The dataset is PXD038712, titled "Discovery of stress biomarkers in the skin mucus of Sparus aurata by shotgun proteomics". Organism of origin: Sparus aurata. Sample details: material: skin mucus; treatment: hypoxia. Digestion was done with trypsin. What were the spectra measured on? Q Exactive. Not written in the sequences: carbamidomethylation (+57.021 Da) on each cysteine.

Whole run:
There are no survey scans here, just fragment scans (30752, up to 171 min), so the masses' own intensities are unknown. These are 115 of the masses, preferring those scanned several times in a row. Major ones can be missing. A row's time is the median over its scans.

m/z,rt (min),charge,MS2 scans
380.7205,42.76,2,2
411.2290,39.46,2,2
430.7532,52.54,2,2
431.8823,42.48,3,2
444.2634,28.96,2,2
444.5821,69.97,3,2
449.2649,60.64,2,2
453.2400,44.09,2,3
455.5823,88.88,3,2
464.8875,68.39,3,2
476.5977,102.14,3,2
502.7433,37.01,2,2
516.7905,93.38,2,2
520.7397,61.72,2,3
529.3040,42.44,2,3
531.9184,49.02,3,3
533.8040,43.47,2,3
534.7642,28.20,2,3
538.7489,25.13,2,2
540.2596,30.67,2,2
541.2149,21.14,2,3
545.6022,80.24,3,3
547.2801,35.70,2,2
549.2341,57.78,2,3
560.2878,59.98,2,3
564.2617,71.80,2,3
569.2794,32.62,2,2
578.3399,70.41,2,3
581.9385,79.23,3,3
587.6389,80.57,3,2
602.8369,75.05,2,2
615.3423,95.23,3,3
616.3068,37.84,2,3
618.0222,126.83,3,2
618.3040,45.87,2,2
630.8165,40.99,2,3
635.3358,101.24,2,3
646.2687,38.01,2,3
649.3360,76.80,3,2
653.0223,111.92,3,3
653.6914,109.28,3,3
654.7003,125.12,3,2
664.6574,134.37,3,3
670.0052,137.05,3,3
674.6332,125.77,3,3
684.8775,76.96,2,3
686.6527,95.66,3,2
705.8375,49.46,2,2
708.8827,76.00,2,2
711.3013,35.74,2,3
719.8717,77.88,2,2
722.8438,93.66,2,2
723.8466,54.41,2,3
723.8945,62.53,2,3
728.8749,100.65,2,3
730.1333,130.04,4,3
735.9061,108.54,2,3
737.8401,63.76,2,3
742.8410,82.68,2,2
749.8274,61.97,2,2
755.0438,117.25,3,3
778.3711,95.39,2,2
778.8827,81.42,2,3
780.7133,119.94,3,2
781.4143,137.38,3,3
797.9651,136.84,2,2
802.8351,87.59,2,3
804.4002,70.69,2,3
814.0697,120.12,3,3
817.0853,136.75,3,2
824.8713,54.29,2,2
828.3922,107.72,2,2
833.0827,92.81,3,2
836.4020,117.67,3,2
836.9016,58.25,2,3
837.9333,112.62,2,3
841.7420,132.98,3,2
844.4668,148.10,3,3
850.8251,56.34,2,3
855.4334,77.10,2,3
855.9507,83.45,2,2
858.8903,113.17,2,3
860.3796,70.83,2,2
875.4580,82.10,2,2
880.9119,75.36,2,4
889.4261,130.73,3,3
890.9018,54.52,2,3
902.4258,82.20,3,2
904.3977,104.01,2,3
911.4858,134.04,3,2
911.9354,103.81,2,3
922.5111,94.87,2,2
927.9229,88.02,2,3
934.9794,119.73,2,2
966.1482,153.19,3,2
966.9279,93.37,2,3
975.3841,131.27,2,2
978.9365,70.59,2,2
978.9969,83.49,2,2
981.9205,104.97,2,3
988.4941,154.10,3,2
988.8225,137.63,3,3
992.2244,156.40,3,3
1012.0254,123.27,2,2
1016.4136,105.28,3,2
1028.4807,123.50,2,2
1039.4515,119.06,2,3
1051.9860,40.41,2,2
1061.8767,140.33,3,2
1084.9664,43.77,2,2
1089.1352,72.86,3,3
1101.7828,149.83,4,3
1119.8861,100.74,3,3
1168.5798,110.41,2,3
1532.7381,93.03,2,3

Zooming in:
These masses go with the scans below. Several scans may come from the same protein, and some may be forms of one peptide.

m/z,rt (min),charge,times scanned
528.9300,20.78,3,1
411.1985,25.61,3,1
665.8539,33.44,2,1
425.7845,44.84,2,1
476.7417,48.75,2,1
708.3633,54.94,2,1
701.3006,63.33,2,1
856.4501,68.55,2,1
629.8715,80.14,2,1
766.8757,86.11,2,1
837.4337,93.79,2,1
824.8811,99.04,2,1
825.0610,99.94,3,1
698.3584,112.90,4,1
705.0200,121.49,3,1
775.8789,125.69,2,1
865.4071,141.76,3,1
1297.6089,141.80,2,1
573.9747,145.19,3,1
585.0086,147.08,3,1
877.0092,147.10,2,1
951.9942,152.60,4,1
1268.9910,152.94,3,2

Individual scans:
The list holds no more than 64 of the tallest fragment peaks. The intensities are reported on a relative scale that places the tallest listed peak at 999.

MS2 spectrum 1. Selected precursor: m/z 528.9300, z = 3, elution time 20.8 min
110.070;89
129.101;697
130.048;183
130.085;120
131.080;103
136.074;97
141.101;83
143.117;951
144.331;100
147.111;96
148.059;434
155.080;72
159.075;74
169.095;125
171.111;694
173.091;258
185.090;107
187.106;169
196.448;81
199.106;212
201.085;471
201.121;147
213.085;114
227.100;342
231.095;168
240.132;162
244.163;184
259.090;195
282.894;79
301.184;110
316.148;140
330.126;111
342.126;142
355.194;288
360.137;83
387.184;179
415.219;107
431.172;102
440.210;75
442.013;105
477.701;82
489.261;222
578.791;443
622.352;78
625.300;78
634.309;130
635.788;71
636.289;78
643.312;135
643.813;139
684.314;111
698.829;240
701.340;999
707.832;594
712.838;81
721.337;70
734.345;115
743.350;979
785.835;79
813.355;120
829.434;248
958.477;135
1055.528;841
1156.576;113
Possible sequences:
  VAEETPEKPDTSGPK (99%)
From: SET binding factor 1 (SBF1, A0A671Y0X9)
Peak labels: 129.101 [y1-H2O] | 130.085 [y1-NH3] | 143.117 [a2] | 147.111 [y1] | 155.080 [int GP] | 171.111 [b2] | 173.091 [int AE-CO] | 185.090 [int PD-CO] | 199.106 [int TP] | 201.085 [int AE] | 213.085 [int PD] | 227.100 [int PE] | 231.095 [int ET] | 244.163 [y2] | 259.090 [int EE] | 301.184 [y3] | 330.126 [int AEE] | 342.126 [int EET-H2O] | 355.194 [int PEK] | 360.137 [int EET] | 415.219 [y8^2] | 431.172 [int AEET] | 489.261 [y5] | 578.791 [y11^2] | 634.309 [y12-H2O^2] | 643.312 [y12^2] | 643.813 [y12^2 M+1] | 684.314 [y7-NH3] | 698.829 [y13-H2O^2] | 701.340 [y7] | 707.832 [y13^2] | 734.345 [y14-H2O^2] | 743.350 [y14^2] | 829.434 [y8] | 958.477 [y9] | 1055.528 [y10] | 1156.576 [y11]

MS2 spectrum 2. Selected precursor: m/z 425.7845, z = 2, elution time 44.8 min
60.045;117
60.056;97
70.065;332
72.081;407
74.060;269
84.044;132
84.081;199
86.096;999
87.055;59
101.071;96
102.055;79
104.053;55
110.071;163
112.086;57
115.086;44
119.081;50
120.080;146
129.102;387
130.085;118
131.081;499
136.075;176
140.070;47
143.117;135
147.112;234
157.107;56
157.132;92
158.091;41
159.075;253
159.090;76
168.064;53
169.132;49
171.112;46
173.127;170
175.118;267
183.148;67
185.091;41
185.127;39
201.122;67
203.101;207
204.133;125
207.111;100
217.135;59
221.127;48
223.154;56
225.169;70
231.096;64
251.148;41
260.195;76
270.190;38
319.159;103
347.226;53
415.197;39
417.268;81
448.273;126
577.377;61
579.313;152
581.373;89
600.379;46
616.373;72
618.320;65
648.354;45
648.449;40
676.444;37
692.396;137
Possible sequences:
  RLPPLVR (85%)
  another sequence or form (15%)
From: Spermine synthase (SMS, A0A671TST9)
Peak labels: 70.065 [immonium P] | 72.081 [immonium V] | 86.096 [immonium L/I] | 112.086 [immonium R-NH3] | 157.107 [y1-H2O] | 158.091 [y1-NH3] | 175.118 [y1] | 270.190 [b2] | 417.268 [prec-NH3^2] | 577.377 [b5] | 581.373 [y5] | 648.449 [a6] | 676.444 [b6]

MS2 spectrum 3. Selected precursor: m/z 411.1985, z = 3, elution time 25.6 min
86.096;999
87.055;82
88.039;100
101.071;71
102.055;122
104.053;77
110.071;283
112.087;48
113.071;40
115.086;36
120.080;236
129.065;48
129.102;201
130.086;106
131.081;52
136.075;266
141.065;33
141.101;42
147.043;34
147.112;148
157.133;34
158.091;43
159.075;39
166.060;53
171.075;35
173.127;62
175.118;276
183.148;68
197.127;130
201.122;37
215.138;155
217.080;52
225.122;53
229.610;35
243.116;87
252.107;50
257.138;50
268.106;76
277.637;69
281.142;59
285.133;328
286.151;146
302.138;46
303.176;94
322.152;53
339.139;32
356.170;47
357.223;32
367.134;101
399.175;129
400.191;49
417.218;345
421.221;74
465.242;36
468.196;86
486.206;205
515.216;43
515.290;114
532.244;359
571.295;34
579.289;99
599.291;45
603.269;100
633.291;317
Possible sequences:
  FHNSLTDNQR (99%)
From: Sarcosine dehydrogenase, mitochondrial (SARDH, A0A671X3W7)
Peak labels: 86.096 [immonium L/I] | 87.055 [immonium N] | 88.039 [immonium D] | 101.071 [immonium Q] | 110.071 [immonium H] | 112.087 [immonium R-NH3] | 120.080 [immonium F] | 158.091 [y1-NH3] | 173.127 [int SL-CO] | 175.118 [y1] | 197.127 [int LT-H2O] | 201.122 [int SL] | 215.138 [int LT] | 217.080 [int TD] | 252.107 [int HN] | 257.138 [a2] | 285.133 [b2] | 286.151 [y2-NH3] | 303.176 [y2] | 339.139 [int HNS] | 399.175 [b3] | 400.191 [y3-NH3] | 417.218 [y3] | 468.196 [b4-H2O] | 486.206 [b4] | 515.216 [y4-NH3] | 532.244 [y4] | 571.295 [a5] | 599.291 [b5] | 633.291 [y5]

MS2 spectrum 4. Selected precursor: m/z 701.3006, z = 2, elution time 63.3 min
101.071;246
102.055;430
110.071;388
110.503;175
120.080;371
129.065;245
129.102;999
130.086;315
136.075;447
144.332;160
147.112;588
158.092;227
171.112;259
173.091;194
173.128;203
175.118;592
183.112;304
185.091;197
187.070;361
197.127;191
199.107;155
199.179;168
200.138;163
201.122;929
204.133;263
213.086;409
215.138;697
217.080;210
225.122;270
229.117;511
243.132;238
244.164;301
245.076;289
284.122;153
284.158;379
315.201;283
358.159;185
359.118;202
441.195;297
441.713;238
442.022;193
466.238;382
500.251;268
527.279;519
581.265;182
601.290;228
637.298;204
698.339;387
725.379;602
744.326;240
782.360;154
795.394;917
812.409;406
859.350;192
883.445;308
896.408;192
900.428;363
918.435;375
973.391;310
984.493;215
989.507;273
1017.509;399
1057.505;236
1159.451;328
Possible sequences:
  ELGENDYDSGFR (90%)
Peak labels: 102.055 [a1] | 120.080 [immonium F] | 136.075 [immonium Y] | 158.092 [y1-NH3] | 175.118 [y1] | 215.138 [a2] | 225.122 [b2-H2O] | 243.132 [b2] | 359.118 [int END] | 466.238 [y4] | 581.265 [y5] | 744.326 [y6] | 859.350 [y7] | 973.391 [y8] | 1159.451 [y10]

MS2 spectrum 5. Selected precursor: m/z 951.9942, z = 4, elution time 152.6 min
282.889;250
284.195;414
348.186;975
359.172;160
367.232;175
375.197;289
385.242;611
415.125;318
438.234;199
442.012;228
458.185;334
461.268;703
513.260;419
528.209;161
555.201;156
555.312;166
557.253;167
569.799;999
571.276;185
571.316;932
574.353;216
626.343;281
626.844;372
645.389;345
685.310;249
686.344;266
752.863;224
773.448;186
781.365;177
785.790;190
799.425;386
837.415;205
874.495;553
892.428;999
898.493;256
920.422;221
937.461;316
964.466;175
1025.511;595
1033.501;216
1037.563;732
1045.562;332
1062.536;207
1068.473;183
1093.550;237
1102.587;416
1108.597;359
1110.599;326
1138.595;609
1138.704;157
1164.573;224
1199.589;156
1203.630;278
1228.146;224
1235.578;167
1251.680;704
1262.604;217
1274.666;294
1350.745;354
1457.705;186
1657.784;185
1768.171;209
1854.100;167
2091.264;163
Possible sequences:
  ILHSQQFGNILVLNDDINLAESDFAYTQAIIGSGK (90%)
From: Spermine synthase (SMS, A0A671TST9)
Peak labels: 284.195 [int IIG] | 348.186 [y4] | 458.185 [int LNDD] | 461.268 [y5] | 513.260 [b9^2] | 569.799 [b10^2] | 574.353 [y6] | 626.343 [b11^2] | 626.844 [b11^2 M+1] | 645.389 [y7] | 773.448 [y8] | 837.415 [b7-NH3] | 874.495 [y9] | 1025.511 [b9] | 1037.563 [y10] | 1108.597 [y11] | 1110.599 [a10] | 1138.595 [b10] | 1251.680 [b11] | 1350.745 [b12] | 1657.784 [y16]

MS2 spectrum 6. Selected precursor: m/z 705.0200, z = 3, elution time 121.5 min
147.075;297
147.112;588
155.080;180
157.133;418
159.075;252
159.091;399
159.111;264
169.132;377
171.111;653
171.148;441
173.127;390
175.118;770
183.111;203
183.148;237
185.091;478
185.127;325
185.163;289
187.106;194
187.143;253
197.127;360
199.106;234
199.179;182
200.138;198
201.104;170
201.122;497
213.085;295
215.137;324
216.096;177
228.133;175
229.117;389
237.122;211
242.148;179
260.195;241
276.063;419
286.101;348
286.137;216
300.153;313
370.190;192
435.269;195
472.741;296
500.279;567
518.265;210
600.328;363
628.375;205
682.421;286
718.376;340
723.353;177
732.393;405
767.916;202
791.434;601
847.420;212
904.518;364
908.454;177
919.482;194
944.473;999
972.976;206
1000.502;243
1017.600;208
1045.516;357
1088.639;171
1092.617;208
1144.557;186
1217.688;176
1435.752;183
Possible sequences:
  DCTTTVSMEALLYKPIDR (90%)
From: ABR activator of RhoGEF and GTPase (ABR, A0A671YJU5)
Peak labels: 175.118 [y1] | 276.063 [b2] | 500.279 [y4] | 628.375 [y5] | 718.376 [y12^2] | 767.916 [y13^2] | 791.434 [y6] | 904.518 [y7] | 919.482 [y16^2] | 1017.600 [y8] | 1088.639 [y9] | 1217.688 [y10] | 1435.752 [y12]

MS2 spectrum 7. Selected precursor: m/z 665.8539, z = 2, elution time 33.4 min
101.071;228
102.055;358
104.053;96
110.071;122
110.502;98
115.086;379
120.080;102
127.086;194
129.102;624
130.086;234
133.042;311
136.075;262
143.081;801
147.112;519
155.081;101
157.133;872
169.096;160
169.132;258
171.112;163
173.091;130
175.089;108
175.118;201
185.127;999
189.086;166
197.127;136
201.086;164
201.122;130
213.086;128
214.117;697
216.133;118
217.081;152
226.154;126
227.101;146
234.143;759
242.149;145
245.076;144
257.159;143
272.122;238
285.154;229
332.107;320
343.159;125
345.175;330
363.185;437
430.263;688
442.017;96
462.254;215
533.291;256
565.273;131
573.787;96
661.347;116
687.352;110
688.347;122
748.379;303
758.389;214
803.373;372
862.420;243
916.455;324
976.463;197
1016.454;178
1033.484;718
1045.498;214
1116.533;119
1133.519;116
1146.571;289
Possible sequences:
  LALGNNSQAVESK (99%)
From: RAB11 binding and LisH domain, coiled-coil and HEAT repeat containing (RELCH, A0A671VVC9)
Peak labels: 101.071 [immonium Q] | 102.055 [immonium E] | 129.102 [y1-H2O] | 130.086 [y1-NH3] | 147.112 [y1] | 157.133 [a2] | 171.112 [int LG] | 185.127 [b2] | 189.086 [int ES-CO] | 216.133 [y2-H2O] | 217.081 [int ES] | 234.143 [y2] | 242.149 [int ALG] | 285.154 [int LGN] | 345.175 [y3-H2O] | 363.185 [y3] | 462.254 [y4] | 533.291 [y5] | 565.273 [y11-NH3^2] | 573.787 [y11^2] | 661.347 [y6] | 748.379 [y7] | 862.420 [y8] | 976.463 [y9] | 1016.454 [y10-NH3] | 1033.484 [y10] | 1146.571 [y11]

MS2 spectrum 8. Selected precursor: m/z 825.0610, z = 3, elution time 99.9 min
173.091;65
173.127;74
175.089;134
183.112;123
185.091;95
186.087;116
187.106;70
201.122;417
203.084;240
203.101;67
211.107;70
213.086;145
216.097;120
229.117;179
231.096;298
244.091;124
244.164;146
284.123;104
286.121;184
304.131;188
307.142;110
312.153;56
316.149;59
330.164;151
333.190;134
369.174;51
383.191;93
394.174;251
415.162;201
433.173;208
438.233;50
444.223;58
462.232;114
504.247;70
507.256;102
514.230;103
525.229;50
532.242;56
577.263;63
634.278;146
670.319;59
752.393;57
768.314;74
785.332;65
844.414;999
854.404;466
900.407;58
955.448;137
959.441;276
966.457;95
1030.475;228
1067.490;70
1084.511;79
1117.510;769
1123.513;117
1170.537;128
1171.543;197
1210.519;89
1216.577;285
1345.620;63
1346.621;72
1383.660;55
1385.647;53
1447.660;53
Possible sequences:
  TFYEKRMATEVSADPLGDEWK (99%)
From: 40S ribosomal protein S6 (RPS6, A0A671WV63)
Peak labels: 284.123 [int ADP] | 286.121 [int MAT-H2O] | 304.131 [int MAT] | 312.153 [int TEV-H2O] | 316.149 [int EVS] | 330.164 [int TEV] | 333.190 [y2] | 383.191 [int DPLG] | 394.174 [b3-H2O] | 433.173 [int MATE] | 444.223 [y3-H2O] | 462.232 [y3] | 577.263 [y4] | 634.278 [y5] | 670.319 [b11-NH3^2] | 844.414 [y7] | 959.441 [y8] | 1030.475 [y9] | 1117.510 [y10] | 1216.577 [y11] | 1345.620 [y12] | 1346.621 [y12 M+1]

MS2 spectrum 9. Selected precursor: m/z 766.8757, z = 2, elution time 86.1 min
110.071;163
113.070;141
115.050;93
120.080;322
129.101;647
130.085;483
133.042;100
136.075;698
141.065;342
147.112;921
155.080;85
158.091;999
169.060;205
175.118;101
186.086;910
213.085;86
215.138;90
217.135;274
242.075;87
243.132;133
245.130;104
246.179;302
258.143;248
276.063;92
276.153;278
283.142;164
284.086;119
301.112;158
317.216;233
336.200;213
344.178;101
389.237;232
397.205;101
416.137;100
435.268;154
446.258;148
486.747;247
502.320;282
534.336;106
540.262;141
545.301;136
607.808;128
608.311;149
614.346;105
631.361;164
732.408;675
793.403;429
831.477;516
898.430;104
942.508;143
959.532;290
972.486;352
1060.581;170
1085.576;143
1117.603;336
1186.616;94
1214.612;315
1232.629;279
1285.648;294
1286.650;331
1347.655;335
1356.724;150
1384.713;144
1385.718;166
Possible sequences:
  NADDGTQVTELLEK (99%)
From: AIG1-type G domain-containing protein (A0A671U0M7)
Peak labels: 129.101 [y1-H2O] | 130.085 [y1-NH3] | 147.112 [y1] | 158.091 [a2] | 169.060 [b2-NH3] | 186.086 [b2] | 215.138 [int EL-CO] | 243.132 [int EL] | 258.143 [y2-H2O] | 276.153 [y2] | 284.086 [b3-NH3] | 301.112 [b3] | 344.178 [int TEL] | 389.237 [y3] | 416.137 [b4] | 502.320 [y4] | 607.808 [y11-H2O^2] | 608.311 [y11-H2O^2 M+1] | 631.361 [y5] | 732.408 [y6] | 831.477 [y7] | 942.508 [y8-NH3] | 959.532 [y8] | 1060.581 [y9] | 1117.603 [y10] | 1214.612 [y11-H2O] | 1232.629 [y11] | 1347.655 [y12]
Further peaks fit a co-eluting peptide: VVHVVTSEMDNYEPGVYTEK, charge 3, m/z 766.03; its peaks: 336.200 [b3] | 435.268 [b4] | 534.336 [b5] | 540.262 [y4] | 793.403 [y7]

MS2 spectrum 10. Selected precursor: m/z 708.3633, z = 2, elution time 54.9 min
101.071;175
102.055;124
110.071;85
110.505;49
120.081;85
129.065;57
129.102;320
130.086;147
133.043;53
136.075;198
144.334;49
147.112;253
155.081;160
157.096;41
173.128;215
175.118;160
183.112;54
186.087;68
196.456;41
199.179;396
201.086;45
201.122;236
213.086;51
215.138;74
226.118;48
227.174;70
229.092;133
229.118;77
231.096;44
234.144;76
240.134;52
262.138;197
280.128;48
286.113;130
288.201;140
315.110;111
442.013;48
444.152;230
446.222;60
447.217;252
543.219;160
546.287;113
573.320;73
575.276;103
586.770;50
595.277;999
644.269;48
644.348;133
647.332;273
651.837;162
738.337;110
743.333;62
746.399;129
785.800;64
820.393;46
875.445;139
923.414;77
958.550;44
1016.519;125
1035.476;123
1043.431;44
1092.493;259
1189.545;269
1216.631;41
Possible sequences:
  ILPGCEVTVGQDK (99%)
From: Si:ch211-153b23.5 (si:ch211-153b23.5, A0A671W9C1)
Peak labels: 101.071 [immonium Q] | 102.055 [immonium E] | 129.102 [y1-H2O] | 130.086 [y1-NH3] | 133.043 [immonium C(cam)] | 147.112 [y1] | 155.081 [int PG] | 157.096 [int VG] | 173.128 [int VT-CO] | 183.112 [int VT-H2O] | 186.087 [int GQ] | 199.179 [a2] | 201.122 [int VT] | 227.174 [b2] | 229.118 [int EV] | 262.138 [y2] | 315.110 [int PGC] | 444.152 [int PGCE] | 447.217 [y4] | 543.219 [int PGCEV] | 546.287 [y5] | 595.277 [y11^2] | 644.269 [int PGCEVT] | 647.332 [y6] | 746.399 [y7] | 875.445 [y8] | 1035.476 [y9] | 1092.493 [y10] | 1189.545 [y11]

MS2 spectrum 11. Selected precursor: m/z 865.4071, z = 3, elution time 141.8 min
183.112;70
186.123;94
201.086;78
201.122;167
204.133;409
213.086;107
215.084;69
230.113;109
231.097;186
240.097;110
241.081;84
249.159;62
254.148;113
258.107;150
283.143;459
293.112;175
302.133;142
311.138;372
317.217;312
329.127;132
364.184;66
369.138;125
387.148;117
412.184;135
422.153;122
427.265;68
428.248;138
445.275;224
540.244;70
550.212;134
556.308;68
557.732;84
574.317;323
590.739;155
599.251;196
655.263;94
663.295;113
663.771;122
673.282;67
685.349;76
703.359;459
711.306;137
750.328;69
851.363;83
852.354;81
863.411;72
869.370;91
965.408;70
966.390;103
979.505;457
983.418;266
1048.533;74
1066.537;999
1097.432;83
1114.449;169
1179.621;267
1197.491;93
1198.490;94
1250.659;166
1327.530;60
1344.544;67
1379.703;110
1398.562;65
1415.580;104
Possible sequences:
  YFTQGNSANMTEALSLYEEQLGK (99%)
From: Spermine synthase (SMS, A0A671TST9)
Peak labels: 183.112 [int LS-H2O] | 186.123 [y2-H2O] | 201.086 [int EA] | 201.122 [int LS] | 204.133 [y2] | 213.086 [int TE-H2O] | 230.113 [int TQ] | 231.097 [int TE] | 240.097 [int EQ-H2O] | 258.107 [int EQ] | 283.143 [a2] | 293.112 [int YE] | 302.133 [int TEA] | 311.138 [b2] | 317.217 [y3] | 364.184 [int SLY] | 369.138 [int EEQ-H2O] | 387.148 [int EEQ] | 412.184 [b3] | 422.153 [int YEE] | 427.265 [y4-H2O] | 428.248 [y4-NH3] | 445.275 [y4] | 540.244 [b4] | 550.212 [int YEEQ] | 556.308 [y5-H2O] | 574.317 [y5] | 685.349 [y6-H2O] | 703.359 [y6] | 711.306 [b6] | 851.363 [b8-H2O] | 852.354 [b8-NH3] | 863.411 [y15^2] | 869.370 [b8] | 965.408 [b9-H2O] | 966.390 [b9-NH3] | 979.505 [y8] | 983.418 [b9] | 1048.533 [y9-H2O] | 1066.537 [y9] | 1097.432 [b10-NH3] | 1114.449 [b10] | 1179.621 [y10] | 1197.491 [b11-H2O] | 1198.490 [b11-H2O M+1] | 1250.659 [y11] | 1327.530 [b12-NH3] | 1344.544 [b12] | 1379.703 [y12] | 1398.562 [b13-NH3] | 1415.580 [b13]

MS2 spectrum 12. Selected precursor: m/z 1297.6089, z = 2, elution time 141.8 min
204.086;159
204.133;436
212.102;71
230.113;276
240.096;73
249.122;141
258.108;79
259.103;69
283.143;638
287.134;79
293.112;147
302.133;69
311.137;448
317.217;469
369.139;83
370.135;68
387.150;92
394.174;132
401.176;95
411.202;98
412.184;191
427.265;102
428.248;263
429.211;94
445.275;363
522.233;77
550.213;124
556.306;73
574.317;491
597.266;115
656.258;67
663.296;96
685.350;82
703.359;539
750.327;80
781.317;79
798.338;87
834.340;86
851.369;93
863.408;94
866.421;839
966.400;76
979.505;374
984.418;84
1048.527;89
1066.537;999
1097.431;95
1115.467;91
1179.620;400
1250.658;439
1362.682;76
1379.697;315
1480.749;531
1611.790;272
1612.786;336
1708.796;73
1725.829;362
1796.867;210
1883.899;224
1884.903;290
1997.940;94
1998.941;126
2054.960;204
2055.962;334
Same neutral mass as scan 11, in a different charge state and at about the same time. The peaks in common include that scan's y4, y5, y6, y8, y9, y10, y11 and y12.
Possible sequences:
  YFTQGNSANMTEALSLYEEQLGK (99%)
From: Spermine synthase (SMS, A0A671TST9)
Peak labels: 204.133 [y2] | 212.102 [int TQ-H2O] | 230.113 [int TQ] | 240.096 [int EQ-H2O] | 249.122 [int FT] | 258.108 [int EQ] | 259.103 [int GNS] | 283.143 [a2] | 287.134 [int TQG] | 293.112 [int YE] | 302.133 [int TEA] | 311.137 [b2] | 317.217 [y3] | 369.139 [int EEQ-H2O] | 387.150 [int EEQ] | 394.174 [b3-H2O] | 401.176 [int TQGN] | 412.184 [b3] | 427.265 [y4-H2O] | 428.248 [y4-NH3] | 445.275 [y4] | 522.233 [b4-H2O] | 550.213 [int YEEQ] | 556.306 [y5-H2O] | 574.317 [y5] | 597.266 [b5] | 685.350 [y6-H2O] | 703.359 [y6] | 781.317 [b7-NH3] | 798.338 [b7] | 851.369 [b8-H2O] | 866.421 [y7] | 966.400 [b9-NH3] | 979.505 [y8] | 1048.527 [y9-H2O] | 1066.537 [y9] | 1097.431 [b10-NH3] | 1179.620 [y10] | 1250.658 [y11] | 1362.682 [y12-NH3] | 1379.697 [y12] | 1480.749 [y13] | 1611.790 [y14] | 1612.786 [y14 M+1] | 1708.796 [y15-NH3] | 1725.829 [y15] | 1796.867 [y16] | 1883.899 [y17] | 1884.903 [y17 M+1] | 1997.940 [y18] | 1998.941 [y18 M+1] | 2054.960 [y19] | 2055.962 [y19 M+1]

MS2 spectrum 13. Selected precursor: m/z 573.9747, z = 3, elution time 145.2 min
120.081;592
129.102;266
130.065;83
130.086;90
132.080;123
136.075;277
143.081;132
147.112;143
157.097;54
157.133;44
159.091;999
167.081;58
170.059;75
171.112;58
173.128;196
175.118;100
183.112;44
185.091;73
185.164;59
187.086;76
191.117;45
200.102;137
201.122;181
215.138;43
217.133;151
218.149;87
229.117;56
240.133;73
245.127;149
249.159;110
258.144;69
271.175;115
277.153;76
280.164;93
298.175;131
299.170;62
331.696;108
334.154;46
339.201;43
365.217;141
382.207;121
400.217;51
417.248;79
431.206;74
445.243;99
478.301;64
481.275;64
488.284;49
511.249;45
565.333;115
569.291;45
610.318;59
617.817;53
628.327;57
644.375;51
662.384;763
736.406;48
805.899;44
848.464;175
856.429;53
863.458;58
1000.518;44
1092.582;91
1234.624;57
Possible sequences:
  AAGVTVEPFWPSLFAK (99%)
From: Large ribosomal subunit protein P1 (RPLP1, A0A671WN82)
Peak labels: 120.081 [immonium F] | 129.102 [y1-H2O] | 130.086 [y1-NH3] | 143.081 [b2] | 147.112 [y1] | 157.097 [int GV] | 159.091 [immonium W] | 167.081 [int PS-H2O] | 183.112 [y3^2] | 185.091 [int PS] | 200.102 [b3] | 201.122 [y2-NH3] | 217.133 [int PF-CO] | 218.149 [y2] | 229.117 [int VE] | 240.133 [int GVT-H2O] | 245.127 [int PF] | 258.144 [int GVT] | 271.175 [a4] | 280.164 [int PSL-H2O] | 298.175 [int PSL] | 299.170 [b4] | 331.696 [y6^2] | 334.154 [int FW] | 365.217 [y3] | 382.207 [b5-H2O] | 400.217 [b5] | 431.206 [int PFW] | 445.243 [int PSLF] | 478.301 [y4] | 481.275 [b6-H2O] | 565.333 [y5] | 610.318 [b7-H2O] | 628.327 [b7] | 644.375 [y6-H2O] | 662.384 [y6] | 848.464 [y7] | 1092.582 [y9]

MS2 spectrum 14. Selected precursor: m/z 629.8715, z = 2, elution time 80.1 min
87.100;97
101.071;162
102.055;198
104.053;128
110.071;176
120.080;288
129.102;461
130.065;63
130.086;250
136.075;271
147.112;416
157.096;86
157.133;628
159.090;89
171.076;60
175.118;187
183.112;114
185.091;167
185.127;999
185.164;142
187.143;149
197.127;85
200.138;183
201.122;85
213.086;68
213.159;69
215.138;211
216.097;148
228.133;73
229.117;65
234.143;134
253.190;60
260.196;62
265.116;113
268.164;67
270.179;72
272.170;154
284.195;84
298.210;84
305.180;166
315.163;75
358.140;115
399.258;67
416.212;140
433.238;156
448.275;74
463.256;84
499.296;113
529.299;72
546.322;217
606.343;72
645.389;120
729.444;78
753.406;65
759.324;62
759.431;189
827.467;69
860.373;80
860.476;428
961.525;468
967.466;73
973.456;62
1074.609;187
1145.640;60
Possible sequences:
  LALTTNVLQSAK (99%)
From: Coatomer subunit zeta (COPZ2, A0A671U233)
Peak labels: 101.071 [immonium Q] | 129.102 [y1-H2O] | 130.086 [y1-NH3] | 147.112 [y1] | 157.133 [a2] | 185.127 [b2] | 185.164 [int VL-CO] | 187.143 [int LT-CO] | 197.127 [int LT-H2O] | 200.138 [y2-H2O] | 201.122 [y2-NH3] | 213.159 [int VL] | 215.138 [int LT] | 216.097 [int TN] | 298.210 [b3] | 305.180 [y3] | 315.163 [int TNV] | 399.258 [b4] | 416.212 [y4-NH3] | 433.238 [y4] | 529.299 [y5-NH3] | 546.322 [y5] | 645.389 [y6] | 759.431 [y7] | 860.476 [y8] | 961.525 [y9] | 1074.609 [y10] | 1145.640 [y11]

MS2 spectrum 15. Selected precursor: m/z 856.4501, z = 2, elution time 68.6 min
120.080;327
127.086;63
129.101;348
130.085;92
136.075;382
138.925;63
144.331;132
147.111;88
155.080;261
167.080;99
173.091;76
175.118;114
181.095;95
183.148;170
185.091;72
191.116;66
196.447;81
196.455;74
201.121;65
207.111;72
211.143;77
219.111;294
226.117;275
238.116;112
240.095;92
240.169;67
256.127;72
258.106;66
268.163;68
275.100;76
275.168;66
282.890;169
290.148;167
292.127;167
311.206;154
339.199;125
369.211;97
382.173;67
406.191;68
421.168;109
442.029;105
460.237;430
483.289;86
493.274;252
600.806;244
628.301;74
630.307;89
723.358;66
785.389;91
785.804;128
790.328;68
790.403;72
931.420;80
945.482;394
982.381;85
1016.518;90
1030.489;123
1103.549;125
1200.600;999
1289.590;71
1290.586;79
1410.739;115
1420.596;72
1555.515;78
Possible sequences: unknown

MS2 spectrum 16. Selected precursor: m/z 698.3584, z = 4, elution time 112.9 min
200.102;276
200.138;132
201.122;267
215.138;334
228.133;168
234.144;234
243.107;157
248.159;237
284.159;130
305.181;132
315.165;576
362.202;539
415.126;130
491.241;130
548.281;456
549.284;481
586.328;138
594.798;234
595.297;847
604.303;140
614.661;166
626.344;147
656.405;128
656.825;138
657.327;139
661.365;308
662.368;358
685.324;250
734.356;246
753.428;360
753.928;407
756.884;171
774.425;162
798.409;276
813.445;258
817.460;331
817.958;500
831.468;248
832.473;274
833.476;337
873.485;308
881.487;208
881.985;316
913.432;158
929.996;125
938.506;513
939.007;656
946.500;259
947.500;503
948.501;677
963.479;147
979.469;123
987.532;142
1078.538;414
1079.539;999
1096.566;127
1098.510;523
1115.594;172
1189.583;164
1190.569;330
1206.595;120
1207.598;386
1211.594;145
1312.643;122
Possible sequences:
  AQLNHPLVNQYSLTLGQDLGQHDTK (99%)
From: Golgi-specific brefeldin A-resistance guanine nucleotide exchange factor 1 (GBF1, A0A671UFB0)
Peak labels: 200.102 [b2] | 248.159 [y2] | 656.825 [y12^2] | 657.327 [y12^2 M+1] | 685.324 [y6] | 756.884 [y14^2] | 774.425 [b7] | 798.409 [y7] | 873.485 [b8] | 913.432 [y8] | 987.532 [b9] | 1098.510 [y10] | 1115.594 [b10] | 1211.594 [y11] | 1312.643 [y12]

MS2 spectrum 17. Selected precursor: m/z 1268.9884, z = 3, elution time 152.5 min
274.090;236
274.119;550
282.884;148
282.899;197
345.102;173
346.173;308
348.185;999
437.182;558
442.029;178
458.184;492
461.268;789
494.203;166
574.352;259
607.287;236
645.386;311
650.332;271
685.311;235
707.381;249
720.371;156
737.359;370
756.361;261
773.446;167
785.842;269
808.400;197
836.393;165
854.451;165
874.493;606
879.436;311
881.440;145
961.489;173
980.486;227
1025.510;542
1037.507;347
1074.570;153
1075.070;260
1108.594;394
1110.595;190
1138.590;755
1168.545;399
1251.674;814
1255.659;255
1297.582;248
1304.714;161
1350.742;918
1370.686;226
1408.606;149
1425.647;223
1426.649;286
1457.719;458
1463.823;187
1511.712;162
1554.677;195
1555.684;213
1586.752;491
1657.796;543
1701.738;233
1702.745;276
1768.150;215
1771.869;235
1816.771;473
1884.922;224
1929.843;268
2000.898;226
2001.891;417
Same neutral mass as scan 5, at another charge and at about the same time. The peaks in common include scan 5's y4, y5, y6, y7, y8, y9, y11 and y16.
Possible sequences:
  ILHSQQFGNILVLNDDINLAESDFAYTQAIIGSGK (99%)
From: Spermine synthase (SMS, A0A671TST9)
Peak labels: 345.102 [int NDD] | 348.185 [y4] | 458.184 [int LNDD] | 461.268 [y5] | 574.352 [y6] | 645.386 [y7] | 707.381 [b6] | 773.446 [y8] | 854.451 [b7] | 874.493 [y9] | 1025.510 [b9] | 1074.570 [b19^2] | 1075.070 [b19^2 M+1] | 1108.594 [y11] | 1110.595 [a10] | 1138.590 [b10] | 1251.674 [b11] | 1255.659 [y12] | 1350.742 [b12] | 1370.686 [y13] | 1457.719 [y14] | 1463.823 [b13] | 1586.752 [y15] | 1657.796 [y16] | 1884.922 [y18]

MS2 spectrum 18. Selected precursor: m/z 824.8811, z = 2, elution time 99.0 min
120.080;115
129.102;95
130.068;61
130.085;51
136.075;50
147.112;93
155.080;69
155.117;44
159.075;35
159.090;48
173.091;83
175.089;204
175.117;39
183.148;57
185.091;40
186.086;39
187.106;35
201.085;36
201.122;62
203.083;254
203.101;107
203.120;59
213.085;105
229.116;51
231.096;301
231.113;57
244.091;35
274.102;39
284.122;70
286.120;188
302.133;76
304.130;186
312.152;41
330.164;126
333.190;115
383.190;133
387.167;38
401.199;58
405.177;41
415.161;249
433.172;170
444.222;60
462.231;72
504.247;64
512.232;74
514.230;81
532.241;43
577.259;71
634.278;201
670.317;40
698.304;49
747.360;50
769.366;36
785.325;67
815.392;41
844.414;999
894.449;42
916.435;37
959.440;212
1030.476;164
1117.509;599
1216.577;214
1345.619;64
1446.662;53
Compared with scan 8, this peptide measures about 824.41 Da lighter. The peaks in common include that scan's y4, y5, y7, y8, y9, y10, y11 and y12.
Possible sequences:
  MATEVSADPLGDEWK (99%)
From: 40S ribosomal protein S6 (RPS6, A0A671WV63)
Peak labels: 129.102 [y1-H2O] | 130.085 [y1-NH3] | 147.112 [y1] | 155.080 [int AT-H2O] | 159.075 [int SA] | 159.090 [immonium W] | 173.091 [int AT] | 175.089 [a2] | 185.091 [int DP-CO] | 187.106 [int VS] | 201.122 [int EV-CO] | 203.083 [b2] | 203.101 [int TE-CO] | 213.085 [int DP] | 229.116 [int EV] | 231.096 [int TE] | 274.102 [int SAD] | 284.122 [int ADP] | 286.120 [b3-H2O] | 302.133 [int ATE] | 304.130 [b3] | 312.152 [int TEV-H2O] | 330.164 [int TEV] | 333.190 [y2] | 383.190 [int DPLG] | 401.199 [int ATEV] | 405.177 [a4] | 415.161 [b4-H2O] | 433.172 [b4] | 444.222 [y3-H2O] | 462.231 [y3] | 504.247 [a5] | 512.232 [int PLGDE] | 514.230 [b5-H2O] | 532.241 [b5] | 577.259 [y4] | 634.278 [y5] | 747.360 [y6] | 844.414 [y7] | 959.440 [y8] | 1030.476 [y9] | 1117.509 [y10] | 1216.577 [y11] | 1345.619 [y12] | 1446.662 [y13]

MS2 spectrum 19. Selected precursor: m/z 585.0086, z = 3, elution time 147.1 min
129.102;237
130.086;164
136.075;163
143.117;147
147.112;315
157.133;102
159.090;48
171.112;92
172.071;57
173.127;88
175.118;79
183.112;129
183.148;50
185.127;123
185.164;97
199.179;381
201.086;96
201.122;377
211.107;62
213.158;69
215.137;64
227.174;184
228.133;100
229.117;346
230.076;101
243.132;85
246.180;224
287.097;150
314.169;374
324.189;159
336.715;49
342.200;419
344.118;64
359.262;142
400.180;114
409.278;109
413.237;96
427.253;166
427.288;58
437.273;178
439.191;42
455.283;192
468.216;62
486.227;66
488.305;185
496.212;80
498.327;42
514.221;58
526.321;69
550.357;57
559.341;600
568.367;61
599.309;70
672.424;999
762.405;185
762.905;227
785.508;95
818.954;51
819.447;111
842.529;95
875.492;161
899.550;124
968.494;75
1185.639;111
Possible sequences:
  EVLILGGGDGGILAELVK (99%)
From: Spermine synthase (SMS, A0A671TST9)
Peak labels: 129.102 [y1-H2O] | 130.086 [y1-NH3] | 143.117 [int LG-CO] | 147.112 [y1] | 157.133 [int LA-CO] | 171.112 [int LG] | 172.071 [int GGG] | 185.127 [int LA] | 185.164 [int VL-CO] | 199.179 [int LI-CO] | 201.086 [int AE] | 201.122 [a2] | 211.107 [b2-H2O] | 213.158 [int VL] | 215.137 [int EL-CO] | 227.174 [int LI] | 228.133 [int LGG] | 229.117 [b2] | 230.076 [int GGD] | 243.132 [int EL] | 246.180 [y2] | 287.097 [int GGGD] | 314.169 [int LAE] | 324.189 [b3-H2O] | 336.715 [y6^2] | 342.200 [b3] | 359.262 [y3] | 413.237 [int AELV] | 427.253 [int ILAE] | 427.288 [a4] | 437.273 [b4-H2O] | 455.283 [b4] | 488.305 [y4] | 550.357 [b5-H2O] | 559.341 [y5] | 568.367 [b5] | 672.424 [y6] | 785.508 [y7] | 842.529 [y8] | 899.550 [y9] | 968.494 [b11] | 1185.639 [y13]

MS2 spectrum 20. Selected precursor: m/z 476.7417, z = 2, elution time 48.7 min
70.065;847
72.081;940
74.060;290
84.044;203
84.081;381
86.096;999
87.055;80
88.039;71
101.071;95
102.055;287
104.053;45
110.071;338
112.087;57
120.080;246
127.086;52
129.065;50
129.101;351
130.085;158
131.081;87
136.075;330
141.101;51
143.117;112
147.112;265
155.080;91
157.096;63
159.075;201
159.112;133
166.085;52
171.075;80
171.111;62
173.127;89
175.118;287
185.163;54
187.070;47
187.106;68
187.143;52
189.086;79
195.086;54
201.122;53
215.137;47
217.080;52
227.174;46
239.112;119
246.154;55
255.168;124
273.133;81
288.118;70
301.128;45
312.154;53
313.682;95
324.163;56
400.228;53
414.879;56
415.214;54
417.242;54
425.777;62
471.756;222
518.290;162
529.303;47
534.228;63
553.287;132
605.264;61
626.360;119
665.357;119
Possible sequences:
  TGEFTLER (99%)
From: Sarcosine dehydrogenase, mitochondrial (SARDH, A0A671X3W7)
Peak labels: 74.060 [a1] | 84.044 [immonium E-H2O] | 86.096 [immonium L/I] | 102.055 [immonium E] | 112.087 [immonium R-NH3] | 120.080 [immonium F] | 131.081 [a2] | 159.075 [b2] | 175.118 [y1] | 288.118 [b3] | 417.242 [y3] | 518.290 [y4] | 665.357 [y5]

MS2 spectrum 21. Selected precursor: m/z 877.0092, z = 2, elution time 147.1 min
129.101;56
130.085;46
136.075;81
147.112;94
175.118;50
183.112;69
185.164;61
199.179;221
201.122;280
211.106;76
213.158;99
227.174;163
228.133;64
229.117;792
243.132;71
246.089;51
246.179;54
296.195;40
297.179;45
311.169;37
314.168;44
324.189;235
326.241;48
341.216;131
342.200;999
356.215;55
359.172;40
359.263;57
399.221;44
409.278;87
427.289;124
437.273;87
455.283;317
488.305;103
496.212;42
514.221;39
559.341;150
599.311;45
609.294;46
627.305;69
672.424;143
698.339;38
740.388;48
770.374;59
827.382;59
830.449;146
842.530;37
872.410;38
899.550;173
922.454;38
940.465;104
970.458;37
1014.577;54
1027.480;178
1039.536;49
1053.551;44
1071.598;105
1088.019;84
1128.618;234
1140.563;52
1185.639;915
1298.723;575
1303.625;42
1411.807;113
The same neutral mass as scan 19, in a different charge state and at about the same time. Recurring here: that scan's y2, y3, y4, y5, y6, y8, y9 and y13.
Possible sequences:
  EVLILGGGDGGILAELVK (99%)
From: Spermine synthase (SMS, A0A671TST9)
Peak labels: 129.101 [y1-H2O] | 130.085 [y1-NH3] | 147.112 [y1] | 185.164 [int VL-CO] | 199.179 [int LI-CO] | 201.122 [a2] | 211.106 [b2-H2O] | 213.158 [int VL] | 227.174 [int LI] | 228.133 [int LGG] | 229.117 [b2] | 243.132 [int EL] | 246.179 [y2] | 314.168 [int LAE] | 324.189 [b3-H2O] | 326.241 [int VLI] | 341.216 [int ILGG] | 342.200 [b3] | 359.263 [y3] | 427.289 [a4] | 437.273 [b4-H2O] | 455.283 [b4] | 488.305 [y4] | 559.341 [y5] | 672.424 [y6] | 842.530 [y8] | 899.550 [y9] | 1014.577 [y10] | 1071.598 [y11] | 1128.618 [y12] | 1185.639 [y13] | 1298.723 [y14] | 1411.807 [y15]

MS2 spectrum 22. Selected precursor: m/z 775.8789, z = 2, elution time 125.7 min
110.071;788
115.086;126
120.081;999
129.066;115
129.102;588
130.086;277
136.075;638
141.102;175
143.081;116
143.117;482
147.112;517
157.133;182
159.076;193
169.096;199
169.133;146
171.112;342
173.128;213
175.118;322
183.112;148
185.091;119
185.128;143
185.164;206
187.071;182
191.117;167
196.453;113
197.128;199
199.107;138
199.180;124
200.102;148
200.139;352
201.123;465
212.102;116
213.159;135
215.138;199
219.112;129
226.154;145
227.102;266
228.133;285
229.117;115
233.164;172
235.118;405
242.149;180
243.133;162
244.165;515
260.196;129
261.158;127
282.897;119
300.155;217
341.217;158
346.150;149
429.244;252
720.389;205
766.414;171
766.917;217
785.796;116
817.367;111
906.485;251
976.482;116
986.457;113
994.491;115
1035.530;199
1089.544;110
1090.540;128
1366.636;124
Possible sequences:
  IADSEESVMLMLGR (90%)
From: RAB11 binding and LisH domain, coiled-coil and HEAT repeat containing (RELCH, A0A671VVC9)
Peak labels: 157.133 [a2] | 175.118 [y1] | 185.128 [b2] | 300.155 [b3] | 720.389 [y6] | 906.485 [y8] | 1035.530 [y9] | 1366.636 [y12]

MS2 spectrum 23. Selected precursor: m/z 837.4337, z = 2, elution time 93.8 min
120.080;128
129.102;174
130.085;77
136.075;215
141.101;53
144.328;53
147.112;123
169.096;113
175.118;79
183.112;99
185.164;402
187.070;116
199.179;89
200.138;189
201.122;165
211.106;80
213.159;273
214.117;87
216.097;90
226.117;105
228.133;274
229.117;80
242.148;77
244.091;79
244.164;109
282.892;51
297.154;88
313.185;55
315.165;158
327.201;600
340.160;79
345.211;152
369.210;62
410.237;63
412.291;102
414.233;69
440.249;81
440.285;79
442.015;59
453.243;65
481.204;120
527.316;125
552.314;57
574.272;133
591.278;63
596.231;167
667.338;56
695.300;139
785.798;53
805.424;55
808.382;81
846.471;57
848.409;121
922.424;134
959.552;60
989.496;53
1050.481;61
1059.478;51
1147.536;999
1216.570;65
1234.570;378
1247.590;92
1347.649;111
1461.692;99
Possible sequences:
  LVNLSPQNLVDCSSK (99%)
From: Cathepsin S, ortholog2, tandem duplicate 1 (LOC115568066, A0A671VID0)
Peak labels: 129.102 [y1-H2O] | 130.085 [y1-NH3] | 147.112 [y1] | 183.112 [int LS-H2O] | 185.164 [a2] | 200.138 [int NL-CO] | 201.122 [int LS] | 213.159 [b2] | 214.117 [int VN] | 226.117 [int PQ] | 228.133 [int NL] | 297.154 [int NLS-H2O] | 315.165 [int NLS] | 327.201 [b3] | 340.160 [int PQN] | 412.291 [a4] | 414.233 [int VNLS] | 440.285 [b4] | 453.243 [int PQNL] | 481.204 [y4] | 527.316 [b5] | 552.314 [int PQNLV] | 574.272 [y10^2] | 596.231 [y5] | 667.338 [int PQNLVD] | 695.300 [y6] | 808.382 [y7] | 922.424 [y8] | 1050.481 [y9] | 1147.536 [y10] | 1234.570 [y11] | 1347.649 [y12] | 1461.692 [y13]

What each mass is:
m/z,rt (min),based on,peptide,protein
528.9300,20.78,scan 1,VAEETPEKPDTSGPK,SBF1
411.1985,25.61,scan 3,FHNSLTDNQR,SARDH
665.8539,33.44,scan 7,LALGNNSQAVESK,RELCH
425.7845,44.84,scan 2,RLPPLVR,SMS
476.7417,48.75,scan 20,TGEFTLER,SARDH
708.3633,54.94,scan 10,ILPGCEVTVGQDK,si:ch211-153b23.5
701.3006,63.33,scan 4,ELGENDYDSGFR,-
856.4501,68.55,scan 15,no label,-
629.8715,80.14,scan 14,LALTTNVLQSAK,COPZ2
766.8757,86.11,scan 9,NADDGTQVTELLEK,AIG1-type G domain-containing protein (A0A671U0M7)
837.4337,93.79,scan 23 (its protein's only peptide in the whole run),LVNLSPQNLVDCSSK,"Cathepsin S, ortholog2, tandem duplicate 1 (A0A671VID0) (rests on one peptide)"
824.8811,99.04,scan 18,MATEVSADPLGDEWK,RPS6
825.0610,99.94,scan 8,TFYEKRMATEVSADPLGDEWK,RPS6
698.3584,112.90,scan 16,AQLNHPLVNQYSLTLGQDLGQHDTK,GBF1
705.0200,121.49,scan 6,DCTTTVSMEALLYKPIDR,ABR
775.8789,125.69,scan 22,IADSEESVMLMLGR,RELCH
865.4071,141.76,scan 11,YFTQGNSANMTEALSLYEEQLGK,SMS
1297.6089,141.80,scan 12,YFTQGNSANMTEALSLYEEQLGK,SMS
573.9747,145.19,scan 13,AAGVTVEPFWPSLFAK,RPLP1
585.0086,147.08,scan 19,EVLILGGGDGGILAELVK,SMS
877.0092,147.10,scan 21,EVLILGGGDGGILAELVK,SMS
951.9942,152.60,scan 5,ILHSQQFGNILVLNDDINLAESDFAYTQAIIGSGK,SMS
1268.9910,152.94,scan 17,ILHSQQFGNILVLNDDINLAESDFAYTQAIIGSGK,SMS

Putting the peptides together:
- Scans 2, 5, 11, 12, 17, 19 and 21: 4 peptides of Spermine synthase (SMS, A0A671TST9). These scans cover residues 107-113, 149-183, 190-207 and 309-331 of its 360 residues.
- Scans 3 and 20: 2 peptides of Sarcosine dehydrogenase, mitochondrial (SARDH, A0A671X3W7). These scans cover residues 447-456 and 887-894 of its 921 residues.
- Scans 7 and 22: 2 peptides of RAB11 binding and LisH domain, coiled-coil and HEAT repeat containing (RELCH, A0A671VVC9). These scans cover residues 485-498 and 1074-1086 of its 1197 residues.
- Scans 8 and 18: 2 peptides of 40S ribosomal protein S6 (RPS6, A0A671WV63). These scans cover residues 26-46 of its 249 residues.